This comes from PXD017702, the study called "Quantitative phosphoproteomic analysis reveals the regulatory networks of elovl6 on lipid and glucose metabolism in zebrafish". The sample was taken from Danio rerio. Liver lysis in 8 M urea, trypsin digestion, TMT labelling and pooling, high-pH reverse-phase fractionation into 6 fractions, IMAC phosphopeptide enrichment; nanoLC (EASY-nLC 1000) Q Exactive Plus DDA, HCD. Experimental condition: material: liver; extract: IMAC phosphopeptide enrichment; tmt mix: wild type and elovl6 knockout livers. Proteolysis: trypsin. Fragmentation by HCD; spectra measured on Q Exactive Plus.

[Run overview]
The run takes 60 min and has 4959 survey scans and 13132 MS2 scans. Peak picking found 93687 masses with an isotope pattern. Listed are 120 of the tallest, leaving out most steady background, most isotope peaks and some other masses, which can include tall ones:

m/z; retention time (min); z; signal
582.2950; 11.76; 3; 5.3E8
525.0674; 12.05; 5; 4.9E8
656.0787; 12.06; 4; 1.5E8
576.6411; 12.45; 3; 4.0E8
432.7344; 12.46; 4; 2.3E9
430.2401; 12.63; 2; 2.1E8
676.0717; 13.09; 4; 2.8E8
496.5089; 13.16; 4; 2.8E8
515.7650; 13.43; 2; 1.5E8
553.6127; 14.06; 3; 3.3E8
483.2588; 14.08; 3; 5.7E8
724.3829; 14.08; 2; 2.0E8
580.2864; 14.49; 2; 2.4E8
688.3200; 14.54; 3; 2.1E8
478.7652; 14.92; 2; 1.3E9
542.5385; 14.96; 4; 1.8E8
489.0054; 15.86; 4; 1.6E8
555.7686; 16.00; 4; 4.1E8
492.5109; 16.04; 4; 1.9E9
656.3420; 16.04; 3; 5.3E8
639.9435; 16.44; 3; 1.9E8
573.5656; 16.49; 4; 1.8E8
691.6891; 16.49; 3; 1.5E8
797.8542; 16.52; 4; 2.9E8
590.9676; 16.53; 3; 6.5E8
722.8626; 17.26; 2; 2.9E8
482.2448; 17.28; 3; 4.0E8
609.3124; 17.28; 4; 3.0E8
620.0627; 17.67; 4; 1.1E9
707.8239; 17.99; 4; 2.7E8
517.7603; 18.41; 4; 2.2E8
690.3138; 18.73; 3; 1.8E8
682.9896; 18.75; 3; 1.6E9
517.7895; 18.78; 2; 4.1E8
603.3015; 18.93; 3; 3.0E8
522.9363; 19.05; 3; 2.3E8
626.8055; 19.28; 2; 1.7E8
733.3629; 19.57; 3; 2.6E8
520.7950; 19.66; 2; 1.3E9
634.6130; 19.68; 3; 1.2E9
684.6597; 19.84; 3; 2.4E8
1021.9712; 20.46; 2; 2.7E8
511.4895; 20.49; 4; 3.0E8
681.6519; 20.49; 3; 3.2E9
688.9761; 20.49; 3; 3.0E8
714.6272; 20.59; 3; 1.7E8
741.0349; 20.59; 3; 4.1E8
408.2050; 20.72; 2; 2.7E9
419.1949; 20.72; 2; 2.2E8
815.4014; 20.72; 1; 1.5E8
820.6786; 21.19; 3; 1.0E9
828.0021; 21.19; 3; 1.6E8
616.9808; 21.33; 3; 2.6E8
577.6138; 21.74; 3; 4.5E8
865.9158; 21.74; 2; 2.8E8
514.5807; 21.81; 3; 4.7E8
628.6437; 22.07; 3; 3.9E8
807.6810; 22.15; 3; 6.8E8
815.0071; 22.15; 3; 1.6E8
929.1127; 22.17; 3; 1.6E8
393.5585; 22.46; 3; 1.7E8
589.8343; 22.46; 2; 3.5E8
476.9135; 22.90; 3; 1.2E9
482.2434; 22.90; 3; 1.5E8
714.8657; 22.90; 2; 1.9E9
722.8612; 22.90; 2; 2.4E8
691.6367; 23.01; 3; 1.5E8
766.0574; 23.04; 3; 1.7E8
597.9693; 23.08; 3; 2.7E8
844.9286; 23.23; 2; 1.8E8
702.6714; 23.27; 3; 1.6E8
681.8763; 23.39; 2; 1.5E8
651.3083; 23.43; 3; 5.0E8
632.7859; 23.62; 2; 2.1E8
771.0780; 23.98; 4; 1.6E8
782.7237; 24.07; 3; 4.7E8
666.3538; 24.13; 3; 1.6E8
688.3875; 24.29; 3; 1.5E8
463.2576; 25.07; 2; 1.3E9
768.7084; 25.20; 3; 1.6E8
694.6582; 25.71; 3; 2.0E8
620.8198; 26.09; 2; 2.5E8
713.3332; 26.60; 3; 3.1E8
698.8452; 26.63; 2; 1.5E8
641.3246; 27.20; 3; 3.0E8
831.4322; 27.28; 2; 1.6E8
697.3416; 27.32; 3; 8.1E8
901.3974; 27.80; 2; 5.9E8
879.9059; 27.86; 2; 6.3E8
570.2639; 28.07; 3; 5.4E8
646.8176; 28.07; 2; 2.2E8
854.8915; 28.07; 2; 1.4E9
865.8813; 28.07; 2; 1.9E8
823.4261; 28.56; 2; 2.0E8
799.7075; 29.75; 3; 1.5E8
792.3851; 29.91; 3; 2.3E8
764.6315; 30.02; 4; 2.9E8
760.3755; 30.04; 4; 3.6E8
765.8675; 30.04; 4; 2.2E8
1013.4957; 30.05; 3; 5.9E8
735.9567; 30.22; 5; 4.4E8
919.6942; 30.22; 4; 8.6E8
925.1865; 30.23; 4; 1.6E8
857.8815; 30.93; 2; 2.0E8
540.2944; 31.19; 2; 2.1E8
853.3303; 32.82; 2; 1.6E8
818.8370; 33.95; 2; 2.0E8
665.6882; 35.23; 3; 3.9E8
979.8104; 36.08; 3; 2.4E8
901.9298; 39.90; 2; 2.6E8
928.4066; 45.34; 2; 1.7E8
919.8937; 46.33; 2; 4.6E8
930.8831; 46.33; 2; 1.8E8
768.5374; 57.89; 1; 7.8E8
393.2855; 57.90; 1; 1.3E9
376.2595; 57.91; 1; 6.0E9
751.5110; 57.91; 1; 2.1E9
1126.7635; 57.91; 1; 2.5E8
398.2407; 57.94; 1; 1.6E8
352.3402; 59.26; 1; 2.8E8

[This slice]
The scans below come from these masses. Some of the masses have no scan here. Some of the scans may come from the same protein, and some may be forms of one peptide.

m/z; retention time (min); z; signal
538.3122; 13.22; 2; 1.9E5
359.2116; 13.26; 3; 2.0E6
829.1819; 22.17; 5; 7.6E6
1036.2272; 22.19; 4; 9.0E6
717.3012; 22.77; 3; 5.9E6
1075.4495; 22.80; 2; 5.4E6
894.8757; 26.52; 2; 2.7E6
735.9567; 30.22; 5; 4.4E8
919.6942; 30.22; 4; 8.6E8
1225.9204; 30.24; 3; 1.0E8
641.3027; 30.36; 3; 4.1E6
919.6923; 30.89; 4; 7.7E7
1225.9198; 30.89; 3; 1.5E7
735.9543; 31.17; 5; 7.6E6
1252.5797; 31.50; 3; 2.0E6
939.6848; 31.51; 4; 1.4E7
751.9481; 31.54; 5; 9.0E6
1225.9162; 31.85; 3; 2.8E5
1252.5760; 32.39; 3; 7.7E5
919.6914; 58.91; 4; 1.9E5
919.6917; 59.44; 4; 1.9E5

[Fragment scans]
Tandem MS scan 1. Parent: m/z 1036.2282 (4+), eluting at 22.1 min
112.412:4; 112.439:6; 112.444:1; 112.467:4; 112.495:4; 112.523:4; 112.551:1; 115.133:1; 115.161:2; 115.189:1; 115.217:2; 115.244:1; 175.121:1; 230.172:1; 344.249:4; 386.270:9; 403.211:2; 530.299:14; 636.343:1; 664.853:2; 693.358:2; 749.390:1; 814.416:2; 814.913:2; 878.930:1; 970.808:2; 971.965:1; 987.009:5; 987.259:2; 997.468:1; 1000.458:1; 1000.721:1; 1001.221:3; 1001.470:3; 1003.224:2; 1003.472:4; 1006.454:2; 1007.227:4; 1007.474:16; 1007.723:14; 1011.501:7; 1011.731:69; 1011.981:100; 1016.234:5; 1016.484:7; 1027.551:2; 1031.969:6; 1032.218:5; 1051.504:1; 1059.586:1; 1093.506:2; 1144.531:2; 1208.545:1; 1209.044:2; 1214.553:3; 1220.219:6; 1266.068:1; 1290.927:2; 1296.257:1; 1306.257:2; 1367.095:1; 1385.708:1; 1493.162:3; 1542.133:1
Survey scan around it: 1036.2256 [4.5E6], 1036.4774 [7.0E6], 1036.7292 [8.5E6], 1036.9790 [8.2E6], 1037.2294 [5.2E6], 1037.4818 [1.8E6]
Labelled peaks:
* 175.121 = y1
* 386.270 = b1
* 403.211 = y3
* 530.299 = y7(2+)
* 636.343 = y9(2+)
* 664.853 = y10(2+)
* 693.358 = y11(2+)
* 749.390 = b11-H3PO4(2+)
* 814.416 = y13(2+)
* 814.913 = b12-H3PO4(2+)
* 878.930 = y14(2+)
* 971.965 = y16(2+)
* 1006.454 = y26(3+)
* 1011.731 = prec-H3PO4(4+)
* 1011.981 = prec-H3PO4(4+)+i
* 1027.551 = b7-H3PO4
* 1031.969 = prec-NH3(4+)
* 1032.218 = prec-NH3(4+)+i
* 1051.504 = b17-H3PO4(2+)
* 1059.586 = y7
* 1093.506 = y19(2+)
* 1144.531 = b19-H3PO4(2+)
* 1208.545 = y21(2+)
* 1209.044 = b20-H3PO4(2+)
* 1266.068 = b21-H3PO4(2+)
* 1367.095 = y24(2+)
* 1385.708 = y11
* 1493.162 = b26-H3PO4(2+)
* 1542.133 = b26(2+)
Peptide: (+229.16)-RPPYTNS(+79.97)QRGEMTEGGEGEENQGGPDQGNK(+229.16)PMR
P(correct): 0.60
Not ruled out: (+229.16)-RPPYT(+79.97)NSQRGEMTEGGEGEENQGGPDQGNK(+229.16)PMR (0.40)
From: Y-box-binding protein 1 (ybx1, B5DE31)

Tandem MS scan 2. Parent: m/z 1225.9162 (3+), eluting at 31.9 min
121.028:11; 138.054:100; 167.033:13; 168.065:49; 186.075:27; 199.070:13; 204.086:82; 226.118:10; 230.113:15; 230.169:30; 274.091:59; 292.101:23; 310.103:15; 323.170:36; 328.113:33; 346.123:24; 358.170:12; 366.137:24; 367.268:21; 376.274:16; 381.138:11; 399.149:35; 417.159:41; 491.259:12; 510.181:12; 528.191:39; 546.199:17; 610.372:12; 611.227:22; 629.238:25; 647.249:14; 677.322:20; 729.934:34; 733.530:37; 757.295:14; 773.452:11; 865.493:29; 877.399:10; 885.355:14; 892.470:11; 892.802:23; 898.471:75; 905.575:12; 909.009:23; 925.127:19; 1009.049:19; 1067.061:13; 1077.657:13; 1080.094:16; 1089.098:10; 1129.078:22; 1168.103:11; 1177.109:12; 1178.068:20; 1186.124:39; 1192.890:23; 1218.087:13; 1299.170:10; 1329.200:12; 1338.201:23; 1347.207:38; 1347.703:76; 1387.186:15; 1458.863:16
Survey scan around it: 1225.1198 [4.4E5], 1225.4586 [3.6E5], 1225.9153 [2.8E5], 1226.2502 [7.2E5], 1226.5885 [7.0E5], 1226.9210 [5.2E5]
Labelled peaks:
* 199.070 = b2-H2O
* 230.113 = internal TAG
* 230.169 = intact tag
* 323.170 = internal QPP
* 328.113 = b3-H2O
* 346.123 = b3
* 367.268 = y2(2+)
* 376.274 = y1
* 399.149 = b4-H2O
* 417.159 = b4
* 491.259 = internal PPQPA
* 528.191 = b5-H2O
* 546.199 = b5
* 610.372 = y8(2+)
* 629.238 = b6-H3PO4
* 729.934 = y11(2+)
* 733.530 = y2
* 757.295 = b7-H3PO4
* 773.452 = y12(2+)
* 865.493 = y14(2+)
* 885.355 = b8-H3PO4
* 905.575 = y4
* 909.009 = y15(2+)
* 1009.049 = y17(2+)
* 1077.657 = y6
* 1129.078 = y20-NH3(2+)
* 1177.109 = y21-H2O(2+)
* 1186.124 = y21(2+)
* 1338.201 = y24-H2O(2+)
* 1347.207 = y24(2+)
* 1347.703 = y24(2+)+i
* 1458.863 = y11
Peptide: (+42.01)-SSEAET(+79.97)QQPPQPAADAESPSSPAAAATAGDK(+229.16)K(+229.16)
P(correct): 0.85
Not ruled out: (+42.01)-S(+79.97)SEAETQQPPQPAADAESPSSPAAAATAGDK(+229.16)K(+229.16) (0.05)
From: Y-box-binding protein 1 (ybx1, B5DE31)

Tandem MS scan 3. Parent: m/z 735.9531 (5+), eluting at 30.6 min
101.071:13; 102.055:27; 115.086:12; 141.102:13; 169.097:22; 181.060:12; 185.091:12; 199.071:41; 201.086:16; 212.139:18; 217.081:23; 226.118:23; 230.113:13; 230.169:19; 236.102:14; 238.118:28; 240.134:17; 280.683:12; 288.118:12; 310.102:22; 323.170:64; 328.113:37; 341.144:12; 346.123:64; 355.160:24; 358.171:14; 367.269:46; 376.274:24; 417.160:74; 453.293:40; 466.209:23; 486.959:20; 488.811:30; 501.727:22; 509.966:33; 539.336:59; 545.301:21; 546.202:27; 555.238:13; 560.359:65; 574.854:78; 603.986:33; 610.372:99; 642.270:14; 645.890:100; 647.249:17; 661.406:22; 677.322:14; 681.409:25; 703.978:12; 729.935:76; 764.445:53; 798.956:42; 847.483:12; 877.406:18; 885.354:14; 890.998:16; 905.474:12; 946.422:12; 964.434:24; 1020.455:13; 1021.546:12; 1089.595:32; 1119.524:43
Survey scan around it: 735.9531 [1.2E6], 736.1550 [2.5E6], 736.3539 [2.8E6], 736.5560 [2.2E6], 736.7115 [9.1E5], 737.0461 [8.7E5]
The same neutral mass as scan 2, in a different charge state. A modification may sit on another residue here, which would move the fragments between the two sites. Recurring here: that scan's b3, b4, b5, y1, y2(2+), y8(2+) and y11(2+).
Labelled peaks:
* 101.071 = immonium Q
* 102.055 = a1
* 141.102 = internal PA-CO
* 169.097 = internal PA
* 185.091 = internal SP
* 199.071 = b2-H2O
* 201.086 = internal EA
* 217.081 = b2
* 226.118 = internal QP
* 230.113 = internal TQ
* 230.169 = intact tag
* 240.134 = internal PAA
* 288.118 = internal SEA
* 323.170 = internal QPP
* 328.113 = b3-H2O
* 346.123 = b3
* 355.160 = internal PAAD
* 358.171 = internal TQQ
* 367.269 = y2(2+)
* 376.274 = y1
* 417.160 = b4
* 453.293 = y4(2+)
* 486.959 = y11(3+)
* 488.811 = y5(2+)
* 539.336 = y6(2+)
* 546.202 = b5
* 555.238 = internal PAADAE
* 574.854 = y7(2+)
* 603.986 = y14(3+)
* 610.372 = y8(2+)
* 645.890 = y9(2+)
* 647.249 = b6
* 681.409 = y10(2+)
* 729.935 = y11(2+)
* 764.445 = y12-H3PO4(2+)
* 885.354 = b8-H2O
* 905.474 = y14(2+)
Peptide: (+42.01)-SSEAETQQPPQPAADAESPSS(+79.97)PAAAATAGDK(+229.16)K(+229.16)
P(correct): 0.95
From: Y-box-binding protein 1 (ybx1, B5DE31)

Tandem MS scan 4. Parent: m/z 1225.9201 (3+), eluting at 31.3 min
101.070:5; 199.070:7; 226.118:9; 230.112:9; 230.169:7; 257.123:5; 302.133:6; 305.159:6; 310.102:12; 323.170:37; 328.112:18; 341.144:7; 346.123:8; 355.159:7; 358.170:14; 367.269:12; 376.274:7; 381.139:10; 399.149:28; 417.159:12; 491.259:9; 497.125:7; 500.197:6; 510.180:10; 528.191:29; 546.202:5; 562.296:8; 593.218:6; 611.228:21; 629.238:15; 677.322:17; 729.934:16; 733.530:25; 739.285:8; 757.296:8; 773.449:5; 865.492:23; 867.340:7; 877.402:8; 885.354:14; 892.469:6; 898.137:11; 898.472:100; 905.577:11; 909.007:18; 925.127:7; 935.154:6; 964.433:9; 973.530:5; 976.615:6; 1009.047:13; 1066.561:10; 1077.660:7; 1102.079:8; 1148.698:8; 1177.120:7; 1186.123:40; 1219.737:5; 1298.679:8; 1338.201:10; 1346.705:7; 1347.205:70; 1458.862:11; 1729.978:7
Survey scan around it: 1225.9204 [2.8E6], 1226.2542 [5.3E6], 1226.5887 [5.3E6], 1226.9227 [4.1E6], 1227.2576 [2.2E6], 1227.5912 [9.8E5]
Same neutral mass as scan 3, in a different charge state. A modification may sit on another residue here, which would move the fragments between the two sites. Recurring here: scan 3's b3, b4, b5, y1, y2(2+) and y11(2+).
Labelled peaks:
* 101.070 = immonium Q
* 199.070 = b2-H2O
* 226.118 = internal QP
* 230.112 = internal TAG
* 230.169 = intact tag
* 257.123 = internal QQ
* 323.170 = internal QPP
* 328.112 = b3-H2O
* 346.123 = b3
* 355.159 = internal PAAD
* 367.269 = y2(2+)
* 376.274 = y1
* 399.149 = b4-H2O
* 417.159 = b4
* 491.259 = internal PPQPA
* 528.191 = b5-H2O
* 546.202 = b5
* 562.296 = internal PPQPAA
* 629.238 = b6-H3PO4
* 729.934 = y11(2+)
* 733.530 = y2
* 757.296 = b7-H3PO4
* 773.449 = y12(2+)
* 865.492 = y14(2+)
* 885.354 = b8-H3PO4
* 905.577 = y4
* 909.007 = y15(2+)
* 973.530 = y16(2+)
* 976.615 = y5
* 1009.047 = y17(2+)
* 1066.561 = y18(2+)
* 1077.660 = y6
* 1102.079 = y19(2+)
* 1148.698 = y7
* 1177.120 = y21-H2O(2+)
* 1186.123 = y21(2+)
* 1219.737 = y8
* 1298.679 = y23(2+)
* 1338.201 = y24-H2O(2+)
* 1347.205 = y24(2+)
* 1458.862 = y11
* 1729.978 = y14
Peptide: (+42.01)-SSEAET(+79.97)QQPPQPAADAESPSSPAAAATAGDK(+229.16)K(+229.16)
P(correct): 0.70
Not ruled out: (+42.01)-SS(+79.97)EAETQQPPQPAADAESPSSPAAAATAGDK(+229.16)K(+229.16) (0.20); (+42.01)-S(+79.97)SEAETQQPPQPAADAESPSSPAAAATAGDK(+229.16)K(+229.16) (0.05)
From: Y-box-binding protein 1 (ybx1, B5DE31)

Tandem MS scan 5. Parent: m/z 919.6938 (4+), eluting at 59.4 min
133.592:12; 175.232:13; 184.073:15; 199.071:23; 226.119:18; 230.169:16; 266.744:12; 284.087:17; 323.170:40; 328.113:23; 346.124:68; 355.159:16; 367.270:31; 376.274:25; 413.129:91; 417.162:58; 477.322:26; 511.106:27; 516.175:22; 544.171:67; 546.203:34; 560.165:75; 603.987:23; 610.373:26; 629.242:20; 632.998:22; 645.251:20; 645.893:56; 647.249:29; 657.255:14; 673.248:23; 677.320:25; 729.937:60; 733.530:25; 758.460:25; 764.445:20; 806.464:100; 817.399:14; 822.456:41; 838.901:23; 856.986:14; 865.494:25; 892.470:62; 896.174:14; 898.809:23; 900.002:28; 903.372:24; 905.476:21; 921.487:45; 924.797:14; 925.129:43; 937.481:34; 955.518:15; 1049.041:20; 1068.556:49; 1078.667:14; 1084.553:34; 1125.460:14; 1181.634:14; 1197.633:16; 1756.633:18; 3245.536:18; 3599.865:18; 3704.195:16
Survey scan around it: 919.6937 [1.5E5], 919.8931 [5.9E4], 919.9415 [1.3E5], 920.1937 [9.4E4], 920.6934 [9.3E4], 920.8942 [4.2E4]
Same neutral mass as scan 3, in a different charge state, but 29 min later. Shared peaks include that scan's b6, y1, y2(2+), y8(2+), y9(2+), y11(2+), y14(2+) and y14(3+).
Labelled peaks:
* 199.071 = b2-H2O
* 230.169 = intact tag
* 323.170 = internal QPP
* 328.113 = b3-H2O
* 346.124 = b3
* 355.159 = internal PAAD
* 367.270 = y2(2+)
* 376.274 = y1
* 417.162 = b4
* 546.203 = b5
* 603.987 = y14(3+)
* 610.373 = y8(2+)
* 629.242 = b6-H2O
* 632.998 = y15(3+)
* 645.893 = y9(2+)
* 647.249 = b6
* 729.937 = y11(2+)
* 733.530 = y2
* 764.445 = y12-H3PO4(2+)
* 900.002 = y15-H3PO4(2+)
* 903.372 = b8
* 905.476 = y14(2+)
* 925.129 = y24(3+)
* 1049.041 = y17(2+)
Peptide: (+42.01)-SSEAETQQPPQPAADAESPSS(+79.97)PAAAATAGDK(+229.16)K(+229.16)
P(correct): 0.75
Not ruled out: (+42.01)-SSEAETQQPPQPAADAES(+79.97)PSSPAAAATAGDK(+229.16)K(+229.16) (0.10)
From: Y-box-binding protein 1 (ybx1, B5DE31)

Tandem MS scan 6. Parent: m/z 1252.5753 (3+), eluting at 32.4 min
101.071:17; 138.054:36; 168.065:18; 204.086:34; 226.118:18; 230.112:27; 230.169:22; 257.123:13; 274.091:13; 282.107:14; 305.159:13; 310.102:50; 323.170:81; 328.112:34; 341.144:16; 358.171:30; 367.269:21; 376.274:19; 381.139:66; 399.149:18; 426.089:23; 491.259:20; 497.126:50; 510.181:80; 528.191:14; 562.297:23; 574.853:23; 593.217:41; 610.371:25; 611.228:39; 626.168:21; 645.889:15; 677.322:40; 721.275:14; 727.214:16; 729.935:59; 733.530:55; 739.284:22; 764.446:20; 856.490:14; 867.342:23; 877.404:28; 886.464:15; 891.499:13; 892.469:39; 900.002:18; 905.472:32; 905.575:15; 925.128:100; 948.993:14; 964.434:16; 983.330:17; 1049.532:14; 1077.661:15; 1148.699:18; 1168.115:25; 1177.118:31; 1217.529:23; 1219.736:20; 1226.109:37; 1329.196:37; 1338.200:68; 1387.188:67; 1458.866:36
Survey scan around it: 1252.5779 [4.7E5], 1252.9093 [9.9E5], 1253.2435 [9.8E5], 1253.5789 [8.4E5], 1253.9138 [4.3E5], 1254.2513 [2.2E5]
Compared with scan 3, this peptide measures about 79.97 Da heavier. Shared peaks include that scan's y1, y2(2+), y7(2+), y8(2+), y9(2+), y11(2+) and y14(2+). Shifted by that mass: that scan's b3 to 426.089, b4 to 497.126, b5 to 626.168, b6 to 727.214.
Labelled peaks:
* 101.071 = immonium Q
* 226.118 = internal QP
* 230.112 = internal TQ
* 230.169 = intact tag
* 257.123 = internal QQ
* 323.170 = internal QPP
* 328.112 = b3-H3PO4
* 358.171 = internal TQQ
* 367.269 = y2(2+)
* 376.274 = y1
* 399.149 = b4-H3PO4
* 426.089 = b3
* 491.259 = internal PPQPA
* 497.126 = b4
* 528.191 = b5-H3PO4
* 562.297 = internal PPQPAA
* 574.853 = y7(2+)
* 610.371 = y8(2+)
* 626.168 = b5
* 645.889 = y9(2+)
* 727.214 = b6
* 729.935 = y11(2+)
* 733.530 = y2
* 764.446 = y12-H3PO4(2+)
* 856.490 = y14-H3PO4(2+)
* 900.002 = y15-H3PO4(2+)
* 905.472 = y14(2+)
* 905.575 = y4
* 948.993 = y15(2+)
* 983.330 = b8
* 1077.661 = y6
* 1148.699 = y7
* 1177.118 = y21-H3PO4(2+)
* 1219.736 = y8
* 1226.109 = y21(2+)
* 1338.200 = y24-H3PO4(2+)
* 1387.188 = y24(2+)
* 1458.866 = y11
Peptide: (+42.01)-SS(+79.97)EAETQQPPQPAADAESPSS(+79.97)PAAAATAGDK(+229.16)K(+229.16)
P(correct): 0.85
Not ruled out: (+42.01)-S(+79.97)SEAETQQPPQPAADAESPSS(+79.97)PAAAATAGDK(+229.16)K(+229.16) (0.15)
From: Y-box-binding protein 1 (ybx1, B5DE31)

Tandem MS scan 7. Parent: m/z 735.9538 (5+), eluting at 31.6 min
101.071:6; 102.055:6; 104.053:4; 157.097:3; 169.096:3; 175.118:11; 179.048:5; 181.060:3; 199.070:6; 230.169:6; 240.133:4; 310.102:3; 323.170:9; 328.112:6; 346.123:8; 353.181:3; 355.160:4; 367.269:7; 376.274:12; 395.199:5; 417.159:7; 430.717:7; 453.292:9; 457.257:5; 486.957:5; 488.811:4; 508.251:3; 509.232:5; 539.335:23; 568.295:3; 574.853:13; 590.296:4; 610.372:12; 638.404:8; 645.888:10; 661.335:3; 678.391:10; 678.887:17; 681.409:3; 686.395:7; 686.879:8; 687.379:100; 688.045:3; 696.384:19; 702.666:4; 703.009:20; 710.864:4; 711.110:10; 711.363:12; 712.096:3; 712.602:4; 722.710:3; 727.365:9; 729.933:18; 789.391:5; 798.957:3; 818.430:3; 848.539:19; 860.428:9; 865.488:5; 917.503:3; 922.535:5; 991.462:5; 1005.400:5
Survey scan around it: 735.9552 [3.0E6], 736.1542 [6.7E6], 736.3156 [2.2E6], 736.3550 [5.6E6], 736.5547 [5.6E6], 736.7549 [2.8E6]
The same precursor as scan 3. A modification may sit on another residue here, which would move the fragments between the two sites. Recurring here: scan 3's y5(2+), y6(2+), y7(2+), y8(2+), y9(2+), y10(2+), y11(2+) and y11(3+).
Labelled peaks:
* 101.071 = immonium Q
* 102.055 = a1
* 199.070 = b2-H2O
* 230.169 = intact tag
* 240.133 = internal PAA
* 323.170 = internal QPP
* 328.112 = b3-H2O
* 346.123 = b3
* 355.160 = internal PAAD
* 367.269 = y2(2+)
* 376.274 = y1
* 417.159 = b4
* 453.292 = y4(2+)
* 486.957 = y11(3+)
* 488.811 = y5(2+)
* 539.335 = y6(2+)
* 574.853 = y7(2+)
* 610.372 = y8(2+)
* 645.888 = y9(2+)
* 681.409 = y10(2+)
* 729.933 = y11(2+)
* 860.428 = y22(3+)
* 865.488 = y14(2+)
Peptide: (+42.01)-SSEAETQQPPQPAADAES(+79.97)PSSPAAAATAGDK(+229.16)K(+229.16)
P(correct): 0.80
Not ruled out: (+42.01)-SSEAET(+79.97)QQPPQPAADAESPSSPAAAATAGDK(+229.16)K(+229.16) (0.05)
From: Y-box-binding protein 1 (ybx1, B5DE31)

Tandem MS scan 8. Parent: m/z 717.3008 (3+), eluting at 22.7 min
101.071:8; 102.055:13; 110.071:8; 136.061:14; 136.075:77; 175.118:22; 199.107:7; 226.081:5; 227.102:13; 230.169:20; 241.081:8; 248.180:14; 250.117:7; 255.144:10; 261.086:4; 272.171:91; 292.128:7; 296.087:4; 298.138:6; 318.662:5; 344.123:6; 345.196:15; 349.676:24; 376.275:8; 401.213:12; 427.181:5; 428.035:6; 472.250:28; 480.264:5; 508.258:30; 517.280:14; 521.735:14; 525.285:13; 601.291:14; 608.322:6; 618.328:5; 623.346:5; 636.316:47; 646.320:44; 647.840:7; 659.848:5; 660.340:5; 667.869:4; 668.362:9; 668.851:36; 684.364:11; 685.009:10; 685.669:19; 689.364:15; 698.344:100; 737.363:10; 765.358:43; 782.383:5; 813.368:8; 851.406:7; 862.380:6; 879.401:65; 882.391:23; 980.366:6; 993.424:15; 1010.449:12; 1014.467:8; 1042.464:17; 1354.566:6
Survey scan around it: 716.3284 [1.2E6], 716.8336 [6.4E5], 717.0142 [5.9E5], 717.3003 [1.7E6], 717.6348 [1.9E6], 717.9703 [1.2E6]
Labelled peaks:
* 101.071 = immonium Q
* 102.055 = immonium E
* 136.075 = immonium Y
* 175.118 = y1
* 199.107 = internal PE-CO
* 227.102 = internal PE
* 230.169 = intact tag
* 255.144 = y2-NH3
* 272.171 = y2
* 292.128 = internal YQ
* 298.138 = internal PEA
* 345.196 = b1
* 349.676 = y6(2+)
* 401.213 = y3
* 427.181 = internal PEAE
* 472.250 = y4
* 480.264 = a2
* 508.258 = b2
* 601.291 = y5
* 608.322 = a3
* 636.316 = b3
* 698.344 = y6
* 737.363 = a4
* 765.358 = b4
* 813.368 = y7
* 851.406 = a5
* 862.380 = b5-NH3
* 879.401 = b5
* 882.391 = y8-H3PO4
* 980.366 = y8
* 1010.449 = y9-H3PO4
* 1014.467 = a6
* 1042.464 = b6
* 1354.566 = b9-H3PO4
Peptide: (+229.16)-DYQENYQS(+79.97)DPEAEPR
P(correct): 0.99
From: Y-box-binding protein 1 (ybx1, B5DE31)

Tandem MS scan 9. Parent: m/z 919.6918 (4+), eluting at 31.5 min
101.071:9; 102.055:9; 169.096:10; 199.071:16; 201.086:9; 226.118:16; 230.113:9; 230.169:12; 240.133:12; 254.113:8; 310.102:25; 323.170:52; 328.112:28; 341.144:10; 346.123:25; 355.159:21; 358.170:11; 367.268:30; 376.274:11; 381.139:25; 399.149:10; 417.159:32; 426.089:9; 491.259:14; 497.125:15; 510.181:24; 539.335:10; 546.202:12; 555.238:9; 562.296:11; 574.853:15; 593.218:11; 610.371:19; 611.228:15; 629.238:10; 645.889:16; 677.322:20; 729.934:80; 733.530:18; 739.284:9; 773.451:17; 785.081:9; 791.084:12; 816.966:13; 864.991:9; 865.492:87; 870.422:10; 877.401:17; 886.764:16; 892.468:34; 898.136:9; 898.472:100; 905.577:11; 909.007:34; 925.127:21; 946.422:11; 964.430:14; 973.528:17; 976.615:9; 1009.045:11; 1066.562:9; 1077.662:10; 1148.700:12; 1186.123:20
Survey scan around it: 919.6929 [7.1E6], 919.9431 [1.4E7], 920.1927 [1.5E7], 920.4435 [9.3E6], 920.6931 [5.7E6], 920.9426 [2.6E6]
The same neutral mass as scan 3, in a different charge state. A modification may sit on another residue here, which would move the fragments between the two sites. Recurring here: scan 3's b5, y1, y2(2+), y6(2+), y7(2+), y8(2+), y9(2+) and y11(2+).
Labelled peaks:
* 101.071 = immonium Q
* 102.055 = a1
* 169.096 = internal PA
* 199.071 = b2-H2O
* 201.086 = internal EA
* 226.118 = internal QP
* 230.113 = internal TAG
* 230.169 = intact tag
* 240.133 = internal PAA
* 323.170 = internal QPP
* 328.112 = b3-H2O
* 346.123 = b3
* 355.159 = internal PAAD
* 367.268 = y2(2+)
* 376.274 = y1
* 399.149 = b4-H2O
* 417.159 = b4
* 491.259 = internal PPQPA
* 539.335 = y6(2+)
* 546.202 = b5
* 555.238 = internal PAADAE
* 562.296 = internal PPQPAA
* 574.853 = y7(2+)
* 610.371 = y8(2+)
* 629.238 = b6-H3PO4
* 645.889 = y9(2+)
* 729.934 = y11(2+)
* 733.530 = y2
* 773.451 = y12(2+)
* 791.084 = y21(3+)
* 816.966 = y13(2+)
* 865.492 = y14(2+)
* 898.472 = y24(3+)
* 905.577 = y4
* 909.007 = y15(2+)
* 973.528 = y16(2+)
* 976.615 = y5
* 1009.045 = y17(2+)
* 1066.562 = y18(2+)
* 1077.662 = y6
* 1148.700 = y7
* 1186.123 = y21(2+)
Peptide: (+42.01)-SSEAET(+79.97)QQPPQPAADAESPSSPAAAATAGDK(+229.16)K(+229.16)
P(correct): 0.65
Not ruled out: (+42.01)-SS(+79.97)EAETQQPPQPAADAESPSSPAAAATAGDK(+229.16)K(+229.16) (0.30); (+42.01)-S(+79.97)SEAETQQPPQPAADAESPSSPAAAATAGDK(+229.16)K(+229.16) (0.05)
From: Y-box-binding protein 1 (ybx1, B5DE31)

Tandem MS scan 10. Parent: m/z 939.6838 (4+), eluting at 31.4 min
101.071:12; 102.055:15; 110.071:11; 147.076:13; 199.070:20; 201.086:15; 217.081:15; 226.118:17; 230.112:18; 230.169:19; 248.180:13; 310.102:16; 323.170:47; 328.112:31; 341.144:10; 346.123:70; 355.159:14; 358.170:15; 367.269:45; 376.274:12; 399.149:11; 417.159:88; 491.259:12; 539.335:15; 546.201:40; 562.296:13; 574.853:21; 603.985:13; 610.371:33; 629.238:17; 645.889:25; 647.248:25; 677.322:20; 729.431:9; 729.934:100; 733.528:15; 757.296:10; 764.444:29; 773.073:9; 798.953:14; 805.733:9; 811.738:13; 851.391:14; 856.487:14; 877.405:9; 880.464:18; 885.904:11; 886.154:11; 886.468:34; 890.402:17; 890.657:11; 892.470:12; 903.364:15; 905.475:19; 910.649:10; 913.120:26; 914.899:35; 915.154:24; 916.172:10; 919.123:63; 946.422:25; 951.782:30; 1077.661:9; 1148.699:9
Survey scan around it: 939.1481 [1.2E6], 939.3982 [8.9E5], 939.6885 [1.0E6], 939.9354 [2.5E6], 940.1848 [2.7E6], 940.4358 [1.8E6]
Same neutral mass as scan 6, at another charge. A modification may sit on another residue here, which would move the fragments between the two sites. The peaks in common include that scan's y2(2+), y6, y7, y7(2+), y8(2+), y9(2+), y11(2+) and y14(2+).
Labelled peaks:
* 101.071 = immonium Q
* 102.055 = a1
* 199.070 = b2-H2O
* 201.086 = internal EA
* 217.081 = b2
* 226.118 = internal QP
* 230.112 = internal TQ
* 230.169 = intact tag
* 323.170 = internal QPP
* 328.112 = b3-H2O
* 346.123 = b3
* 355.159 = internal PAAD
* 358.170 = internal TQQ
* 367.269 = y2(2+)
* 376.274 = y1
* 399.149 = b4-H2O
* 417.159 = b4
* 491.259 = internal PPQPA
* 539.335 = y6(2+)
* 546.201 = b5
* 562.296 = internal PPQPAA
* 574.853 = y7(2+)
* 603.985 = y14(3+)
* 610.371 = y8(2+)
* 629.238 = b6-H2O
* 645.889 = y9(2+)
* 647.248 = b6
* 729.934 = y11(2+)
* 733.528 = y2
* 757.296 = b7-H2O
* 764.444 = y12-H3PO4(2+)
* 856.487 = y14-H3PO4(2+)
* 903.364 = b8
* 905.475 = y14(2+)
* 951.782 = y24(3+)
* 1077.661 = y6
* 1148.699 = y7
Peptide: (+42.01)-SSEAETQQPPQPAADAES(+79.97)PSS(+79.97)PAAAATAGDK(+229.16)K(+229.16)
P(correct): 0.90
From: Y-box-binding protein 1 (ybx1, B5DE31)

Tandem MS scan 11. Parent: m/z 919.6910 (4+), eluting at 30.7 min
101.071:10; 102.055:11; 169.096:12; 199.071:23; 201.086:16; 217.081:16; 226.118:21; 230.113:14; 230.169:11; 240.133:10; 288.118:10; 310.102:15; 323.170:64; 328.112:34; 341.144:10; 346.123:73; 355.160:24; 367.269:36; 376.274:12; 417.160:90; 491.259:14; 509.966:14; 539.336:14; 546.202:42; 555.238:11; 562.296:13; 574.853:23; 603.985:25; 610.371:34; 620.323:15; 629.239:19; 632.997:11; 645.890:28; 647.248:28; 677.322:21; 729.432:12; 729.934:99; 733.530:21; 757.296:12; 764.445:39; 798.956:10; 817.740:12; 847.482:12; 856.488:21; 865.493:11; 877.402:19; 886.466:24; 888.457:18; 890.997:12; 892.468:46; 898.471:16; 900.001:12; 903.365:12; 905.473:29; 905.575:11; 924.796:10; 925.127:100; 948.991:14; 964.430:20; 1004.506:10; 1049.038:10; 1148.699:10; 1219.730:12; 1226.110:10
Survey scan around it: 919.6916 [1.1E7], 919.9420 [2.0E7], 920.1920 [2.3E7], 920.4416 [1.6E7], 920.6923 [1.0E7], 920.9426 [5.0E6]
The same neutral mass as scan 3, at another charge and at about the same time. Recurring here: that scan's y2(2+), y6(2+), y7(2+), y8(2+), y9(2+), y11(2+), y14(2+) and y14(3+).
Labelled peaks:
* 101.071 = immonium Q
* 102.055 = a1
* 169.096 = internal PA
* 199.071 = b2-H2O
* 201.086 = internal EA
* 217.081 = b2
* 226.118 = internal QP
* 230.113 = internal TQ
* 230.169 = intact tag
* 240.133 = internal PAA
* 288.118 = internal SEA
* 323.170 = internal QPP
* 328.112 = b3-H2O
* 346.123 = b3
* 355.160 = internal PAAD
* 367.269 = y2(2+)
* 376.274 = y1
* 417.160 = b4
* 491.259 = internal PPQPA
* 539.336 = y6(2+)
* 546.202 = b5
* 555.238 = internal PAADAE
* 562.296 = internal PPQPAA
* 574.853 = y7(2+)
* 603.985 = y14(3+)
* 610.371 = y8(2+)
* 629.239 = b6-H2O
* 632.997 = y15(3+)
* 645.890 = y9(2+)
* 647.248 = b6
* 729.934 = y11(2+)
* 733.530 = y2
* 757.296 = b7-H2O
* 764.445 = y12-H3PO4(2+)
* 817.740 = y21(3+)
* 856.488 = y14-H3PO4(2+)
* 900.001 = y15-H3PO4(2+)
* 903.365 = b8
* 905.473 = y14(2+)
* 905.575 = y4
* 925.127 = y24(3+)
* 948.991 = y15(2+)
* 1004.506 = y16-H2O(2+)
* 1049.038 = y17(2+)
* 1148.699 = y7
* 1219.730 = y8
* 1226.110 = y21(2+)
Peptide: (+42.01)-SSEAETQQPPQPAADAESPSS(+79.97)PAAAATAGDK(+229.16)K(+229.16)
P(correct): 0.95
From: Y-box-binding protein 1 (ybx1, B5DE31)

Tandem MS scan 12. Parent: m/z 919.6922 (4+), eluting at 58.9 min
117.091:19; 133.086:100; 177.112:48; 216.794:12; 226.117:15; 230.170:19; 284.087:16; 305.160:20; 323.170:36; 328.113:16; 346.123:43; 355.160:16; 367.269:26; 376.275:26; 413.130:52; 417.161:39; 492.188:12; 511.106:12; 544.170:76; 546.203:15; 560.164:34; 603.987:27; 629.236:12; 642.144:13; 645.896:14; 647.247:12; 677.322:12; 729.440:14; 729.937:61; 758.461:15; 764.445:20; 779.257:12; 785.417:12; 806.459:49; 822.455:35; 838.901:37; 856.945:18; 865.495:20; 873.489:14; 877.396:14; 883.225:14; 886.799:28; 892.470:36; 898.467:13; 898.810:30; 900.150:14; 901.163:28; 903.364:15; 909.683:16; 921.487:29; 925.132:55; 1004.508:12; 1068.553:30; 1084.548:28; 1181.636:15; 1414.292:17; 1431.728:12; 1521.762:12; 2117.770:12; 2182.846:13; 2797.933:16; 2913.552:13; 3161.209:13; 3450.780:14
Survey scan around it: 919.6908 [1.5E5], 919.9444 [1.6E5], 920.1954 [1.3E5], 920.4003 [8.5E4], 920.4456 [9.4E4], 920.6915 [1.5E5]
Same precursor as scan 11, but 28 min later. Shared peaks include that scan's b6, b8, y1, y2(2+), y9(2+), y11(2+), y14(3+) and y24(3+).
Labelled peaks:
* 230.170 = intact tag
* 323.170 = internal QPP
* 328.113 = b3-H2O
* 346.123 = b3
* 355.160 = internal PAAD
* 367.269 = y2(2+)
* 376.275 = y1
* 417.161 = b4
* 546.203 = b5
* 603.987 = y14(3+)
* 629.236 = b6-H2O
* 645.896 = y9(2+)
* 647.247 = b6
* 729.937 = y11(2+)
* 764.445 = y12-H3PO4(2+)
* 856.945 = y13(2+)
* 903.364 = b8
* 925.132 = y24(3+)
* 1004.508 = y16-H2O(2+)
Peptide: (+42.01)-SSEAETQQPPQPAADAESPSS(+79.97)PAAAATAGDK(+229.16)K(+229.16)
P(correct): 0.60
Not ruled out: (+42.01)-SSEAETQQPPQPAADAES(+79.97)PSSPAAAATAGDK(+229.16)K(+229.16) (0.30)
From: Y-box-binding protein 1 (ybx1, B5DE31)

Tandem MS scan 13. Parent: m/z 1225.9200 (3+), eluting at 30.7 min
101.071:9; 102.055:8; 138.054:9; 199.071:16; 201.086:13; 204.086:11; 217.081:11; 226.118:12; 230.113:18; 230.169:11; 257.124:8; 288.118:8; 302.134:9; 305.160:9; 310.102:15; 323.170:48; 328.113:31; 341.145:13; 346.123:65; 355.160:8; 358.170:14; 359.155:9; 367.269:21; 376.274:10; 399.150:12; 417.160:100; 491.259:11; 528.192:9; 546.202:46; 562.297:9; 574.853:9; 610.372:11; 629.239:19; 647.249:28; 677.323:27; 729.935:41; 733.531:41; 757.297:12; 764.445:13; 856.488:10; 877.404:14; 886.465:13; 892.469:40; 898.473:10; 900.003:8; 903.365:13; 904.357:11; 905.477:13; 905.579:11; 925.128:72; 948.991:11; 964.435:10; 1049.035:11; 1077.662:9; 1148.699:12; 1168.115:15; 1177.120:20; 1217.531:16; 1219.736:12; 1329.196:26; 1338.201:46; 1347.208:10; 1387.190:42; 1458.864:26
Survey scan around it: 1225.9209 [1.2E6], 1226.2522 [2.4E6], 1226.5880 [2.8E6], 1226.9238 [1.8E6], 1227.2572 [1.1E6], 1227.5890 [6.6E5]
Same neutral mass as scan 11, in a different charge state and at about the same time. The peaks in common include that scan's y7, y7(2+), y8, y8(2+), y11(2+), y14(2+), y15(2+) and y17(2+).
Labelled peaks:
* 101.071 = immonium Q
* 102.055 = a1
* 199.071 = b2-H2O
* 201.086 = internal EA
* 217.081 = b2
* 226.118 = internal QP
* 230.113 = internal TQ
* 230.169 = intact tag
* 257.124 = internal QQ
* 288.118 = internal SEA
* 302.134 = internal AET
* 323.170 = internal QPP
* 328.113 = b3-H2O
* 341.145 = internal ETQ-H2O
* 346.123 = b3
* 355.160 = internal PAAD
* 358.170 = internal TQQ
* 359.155 = internal ETQ
* 367.269 = y2(2+)
* 376.274 = y1
* 399.150 = b4-H2O
* 417.160 = b4
* 491.259 = internal PPQPA
* 528.192 = b5-H2O
* 546.202 = b5
* 562.297 = internal PPQPAA
* 574.853 = y7(2+)
* 610.372 = y8(2+)
* 629.239 = b6-H2O
* 647.249 = b6
* 729.935 = y11(2+)
* 733.531 = y2
* 757.297 = b7-H2O
* 764.445 = y12-H3PO4(2+)
* 856.488 = y14-H3PO4(2+)
* 900.003 = y15-H3PO4(2+)
* 903.365 = b8
* 905.477 = y14(2+)
* 905.579 = y4
* 948.991 = y15(2+)
* 1049.035 = y17(2+)
* 1077.662 = y6
* 1148.699 = y7
* 1177.120 = y21-H3PO4(2+)
* 1219.736 = y8
* 1338.201 = y24-H3PO4(2+)
* 1387.190 = y24(2+)
* 1458.864 = y11
Peptide: (+42.01)-SSEAETQQPPQPAADAESPSS(+79.97)PAAAATAGDK(+229.16)K(+229.16)
P(correct): 0.98
From: Y-box-binding protein 1 (ybx1, B5DE31)

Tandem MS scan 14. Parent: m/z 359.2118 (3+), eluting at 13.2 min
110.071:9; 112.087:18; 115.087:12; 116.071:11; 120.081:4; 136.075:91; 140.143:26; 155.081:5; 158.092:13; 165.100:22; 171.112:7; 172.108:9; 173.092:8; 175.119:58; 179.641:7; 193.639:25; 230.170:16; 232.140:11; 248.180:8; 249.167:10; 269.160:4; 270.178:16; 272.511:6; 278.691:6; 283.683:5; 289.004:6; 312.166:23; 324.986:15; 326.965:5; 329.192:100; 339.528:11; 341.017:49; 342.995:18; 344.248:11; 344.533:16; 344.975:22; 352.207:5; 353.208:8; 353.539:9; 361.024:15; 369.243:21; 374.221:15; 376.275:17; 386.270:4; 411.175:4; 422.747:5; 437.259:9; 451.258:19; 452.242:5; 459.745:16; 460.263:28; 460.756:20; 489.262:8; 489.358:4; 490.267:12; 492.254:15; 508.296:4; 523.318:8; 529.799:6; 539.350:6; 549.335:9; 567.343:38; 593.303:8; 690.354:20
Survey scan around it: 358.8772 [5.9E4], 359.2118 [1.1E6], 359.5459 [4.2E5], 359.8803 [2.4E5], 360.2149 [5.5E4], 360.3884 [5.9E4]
Labelled peaks:
* 112.087 = immonium R-NH3
* 136.075 = immonium Y
* 155.081 = internal PG
* 158.092 = y1-NH3
* 165.100 = y3(2+)
* 175.119 = y1
* 193.639 = b1(2+)
* 230.170 = intact tag
* 232.140 = y2
* 283.683 = b3-H2O(2+)
* 312.166 = y3-NH3
* 329.192 = y3
* 353.208 = prec-H2O(3+)
* 353.539 = prec-NH3(3+)
* 374.221 = b4(2+)
* 386.270 = b1
* 422.747 = b5(2+)
* 451.258 = b6(2+)
* 492.254 = y4
* 567.343 = b3-NH3
* 593.303 = y5
* 690.354 = y6
Peptide: (+229.16)-RPTYPGR
P(correct): 0.99
From: Y-box-binding protein 1 (ybx1, B5DE31)

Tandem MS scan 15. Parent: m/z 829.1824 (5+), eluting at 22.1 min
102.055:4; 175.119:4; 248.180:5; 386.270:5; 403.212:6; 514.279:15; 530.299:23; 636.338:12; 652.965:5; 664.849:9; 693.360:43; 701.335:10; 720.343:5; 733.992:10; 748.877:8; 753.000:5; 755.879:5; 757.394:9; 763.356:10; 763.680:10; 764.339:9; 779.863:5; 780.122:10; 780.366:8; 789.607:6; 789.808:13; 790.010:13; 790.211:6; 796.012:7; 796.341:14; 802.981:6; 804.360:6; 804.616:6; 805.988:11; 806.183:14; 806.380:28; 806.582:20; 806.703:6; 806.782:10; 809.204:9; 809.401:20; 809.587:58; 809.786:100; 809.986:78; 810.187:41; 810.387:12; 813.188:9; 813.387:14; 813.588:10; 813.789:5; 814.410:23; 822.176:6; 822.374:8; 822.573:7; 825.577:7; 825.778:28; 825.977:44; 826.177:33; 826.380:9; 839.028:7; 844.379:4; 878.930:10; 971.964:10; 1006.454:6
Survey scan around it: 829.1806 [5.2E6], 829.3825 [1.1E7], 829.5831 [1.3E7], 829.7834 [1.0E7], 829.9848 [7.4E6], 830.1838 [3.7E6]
Labelled peaks:
* 102.055 = immonium E
* 175.119 = y1
* 386.270 = b1
* 403.212 = y3
* 514.279 = b7-H3PO4(2+)
* 530.299 = y7(2+)
* 636.338 = y9(2+)
* 652.965 = b14(3+)
* 664.849 = y10(2+)
* 693.360 = y11(2+)
* 733.992 = b17(3+)
* 748.877 = y12-NH3(2+)
* 753.000 = b18(3+)
* 757.394 = y12(2+)
* 796.012 = b19(3+)
* 796.341 = b19(3+)+i
* 809.587 = prec-H3PO4(5+)
* 809.786 = prec-H3PO4(5+)+i
* 809.986 = prec-H3PO4(5+)+2i
* 810.187 = prec-H3PO4(5+)+3i
* 814.410 = y13(2+)
* 825.577 = prec-H2O(5+)
* 825.778 = prec-NH3(5+)
* 825.977 = prec-NH3(5+)+i
* 826.177 = prec-NH3(5+)+2i
* 826.380 = prec-NH3(5+)+3i
* 839.028 = b20(3+)
* 878.930 = y14(2+)
* 971.964 = y16(2+)
* 1006.454 = y26(3+)
Peptide: (+229.16)-RPPYTNS(+79.97)QRGEMTEGGEGEENQGGPDQGNK(+229.16)PMR
P(correct): 0.55
Not ruled out: (+229.16)-RPPYT(+79.97)NSQRGEMTEGGEGEENQGGPDQGNK(+229.16)PMR (0.25); (+229.16)-RPPYTNSQRGEMT(+79.97)EGGEGEENQGGPDQGNK(+229.16)PMR (0.05)
From: Y-box-binding protein 1 (ybx1, B5DE31)

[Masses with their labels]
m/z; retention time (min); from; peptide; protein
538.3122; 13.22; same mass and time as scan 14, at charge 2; (+229.16)-RPTYPGR; ybx1
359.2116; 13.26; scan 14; (+229.16)-RPTYPGR; ybx1
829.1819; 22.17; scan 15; (+229.16)-RPPYTNS(+79.97)QRGEMTEGGEGEENQGGPDQGNK(+229.16)PMR (site uncertain); ybx1
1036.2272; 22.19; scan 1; (+229.16)-RPPYTNS(+79.97)QRGEMTEGGEGEENQGGPDQGNK(+229.16)PMR (site uncertain); ybx1
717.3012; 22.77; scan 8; (+229.16)-DYQENYQS(+79.97)DPEAEPR; ybx1
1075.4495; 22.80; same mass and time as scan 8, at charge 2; (+229.16)-DYQENYQS(+79.97)DPEAEPR; ybx1
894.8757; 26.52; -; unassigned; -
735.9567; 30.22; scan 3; (+42.01)-SSEAETQQPPQPAADAESPSS(+79.97)PAAAATAGDK(+229.16)K(+229.16); ybx1
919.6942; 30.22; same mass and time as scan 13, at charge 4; (+42.01)-SSEAETQQPPQPAADAESPSS(+79.97)PAAAATAGDK(+229.16)K(+229.16); ybx1
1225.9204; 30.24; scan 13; (+42.01)-SSEAETQQPPQPAADAESPSS(+79.97)PAAAATAGDK(+229.16)K(+229.16); ybx1
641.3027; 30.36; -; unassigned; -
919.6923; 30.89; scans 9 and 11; (+42.01)-SSEAETQQPPQPAADAESPSS(+79.97)PAAAATAGDK(+229.16)K(+229.16); ybx1
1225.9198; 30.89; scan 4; (+42.01)-SSEAET(+79.97)QQPPQPAADAESPSSPAAAATAGDK(+229.16)K(+229.16) (site uncertain); ybx1
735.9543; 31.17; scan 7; (+42.01)-SSEAETQQPPQPAADAES(+79.97)PSSPAAAATAGDK(+229.16)K(+229.16) (site uncertain); ybx1
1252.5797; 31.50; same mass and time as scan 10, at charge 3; (+42.01)-SSEAETQQPPQPAADAES(+79.97)PSS(+79.97)PAAAATAGDK(+229.16)K(+229.16); ybx1
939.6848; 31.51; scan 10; (+42.01)-SSEAETQQPPQPAADAES(+79.97)PSS(+79.97)PAAAATAGDK(+229.16)K(+229.16); ybx1
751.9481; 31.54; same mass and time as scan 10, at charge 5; (+42.01)-SSEAETQQPPQPAADAES(+79.97)PSS(+79.97)PAAAATAGDK(+229.16)K(+229.16); ybx1
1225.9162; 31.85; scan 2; (+42.01)-SSEAET(+79.97)QQPPQPAADAESPSSPAAAATAGDK(+229.16)K(+229.16) (site uncertain); ybx1
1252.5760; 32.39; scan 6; (+42.01)-SS(+79.97)EAETQQPPQPAADAESPSS(+79.97)PAAAATAGDK(+229.16)K(+229.16) (site uncertain); ybx1
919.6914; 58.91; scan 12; (+42.01)-SSEAETQQPPQPAADAESPSS(+79.97)PAAAATAGDK(+229.16)K(+229.16) (site uncertain); ybx1
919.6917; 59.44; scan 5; (+42.01)-SSEAETQQPPQPAADAESPSS(+79.97)PAAAATAGDK(+229.16)K(+229.16) (site uncertain); ybx1

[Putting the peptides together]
- Scans 1, 2, 3, 4, 5, 6, 7, 8, 9, 10, 11, 12, 13, 14 and 15: 4 peptides of Y-box-binding protein 1 (ybx1, B5DE31). These scans cover residues 2-33, 137-151, 171-177 and 192-224 of its 310 residues.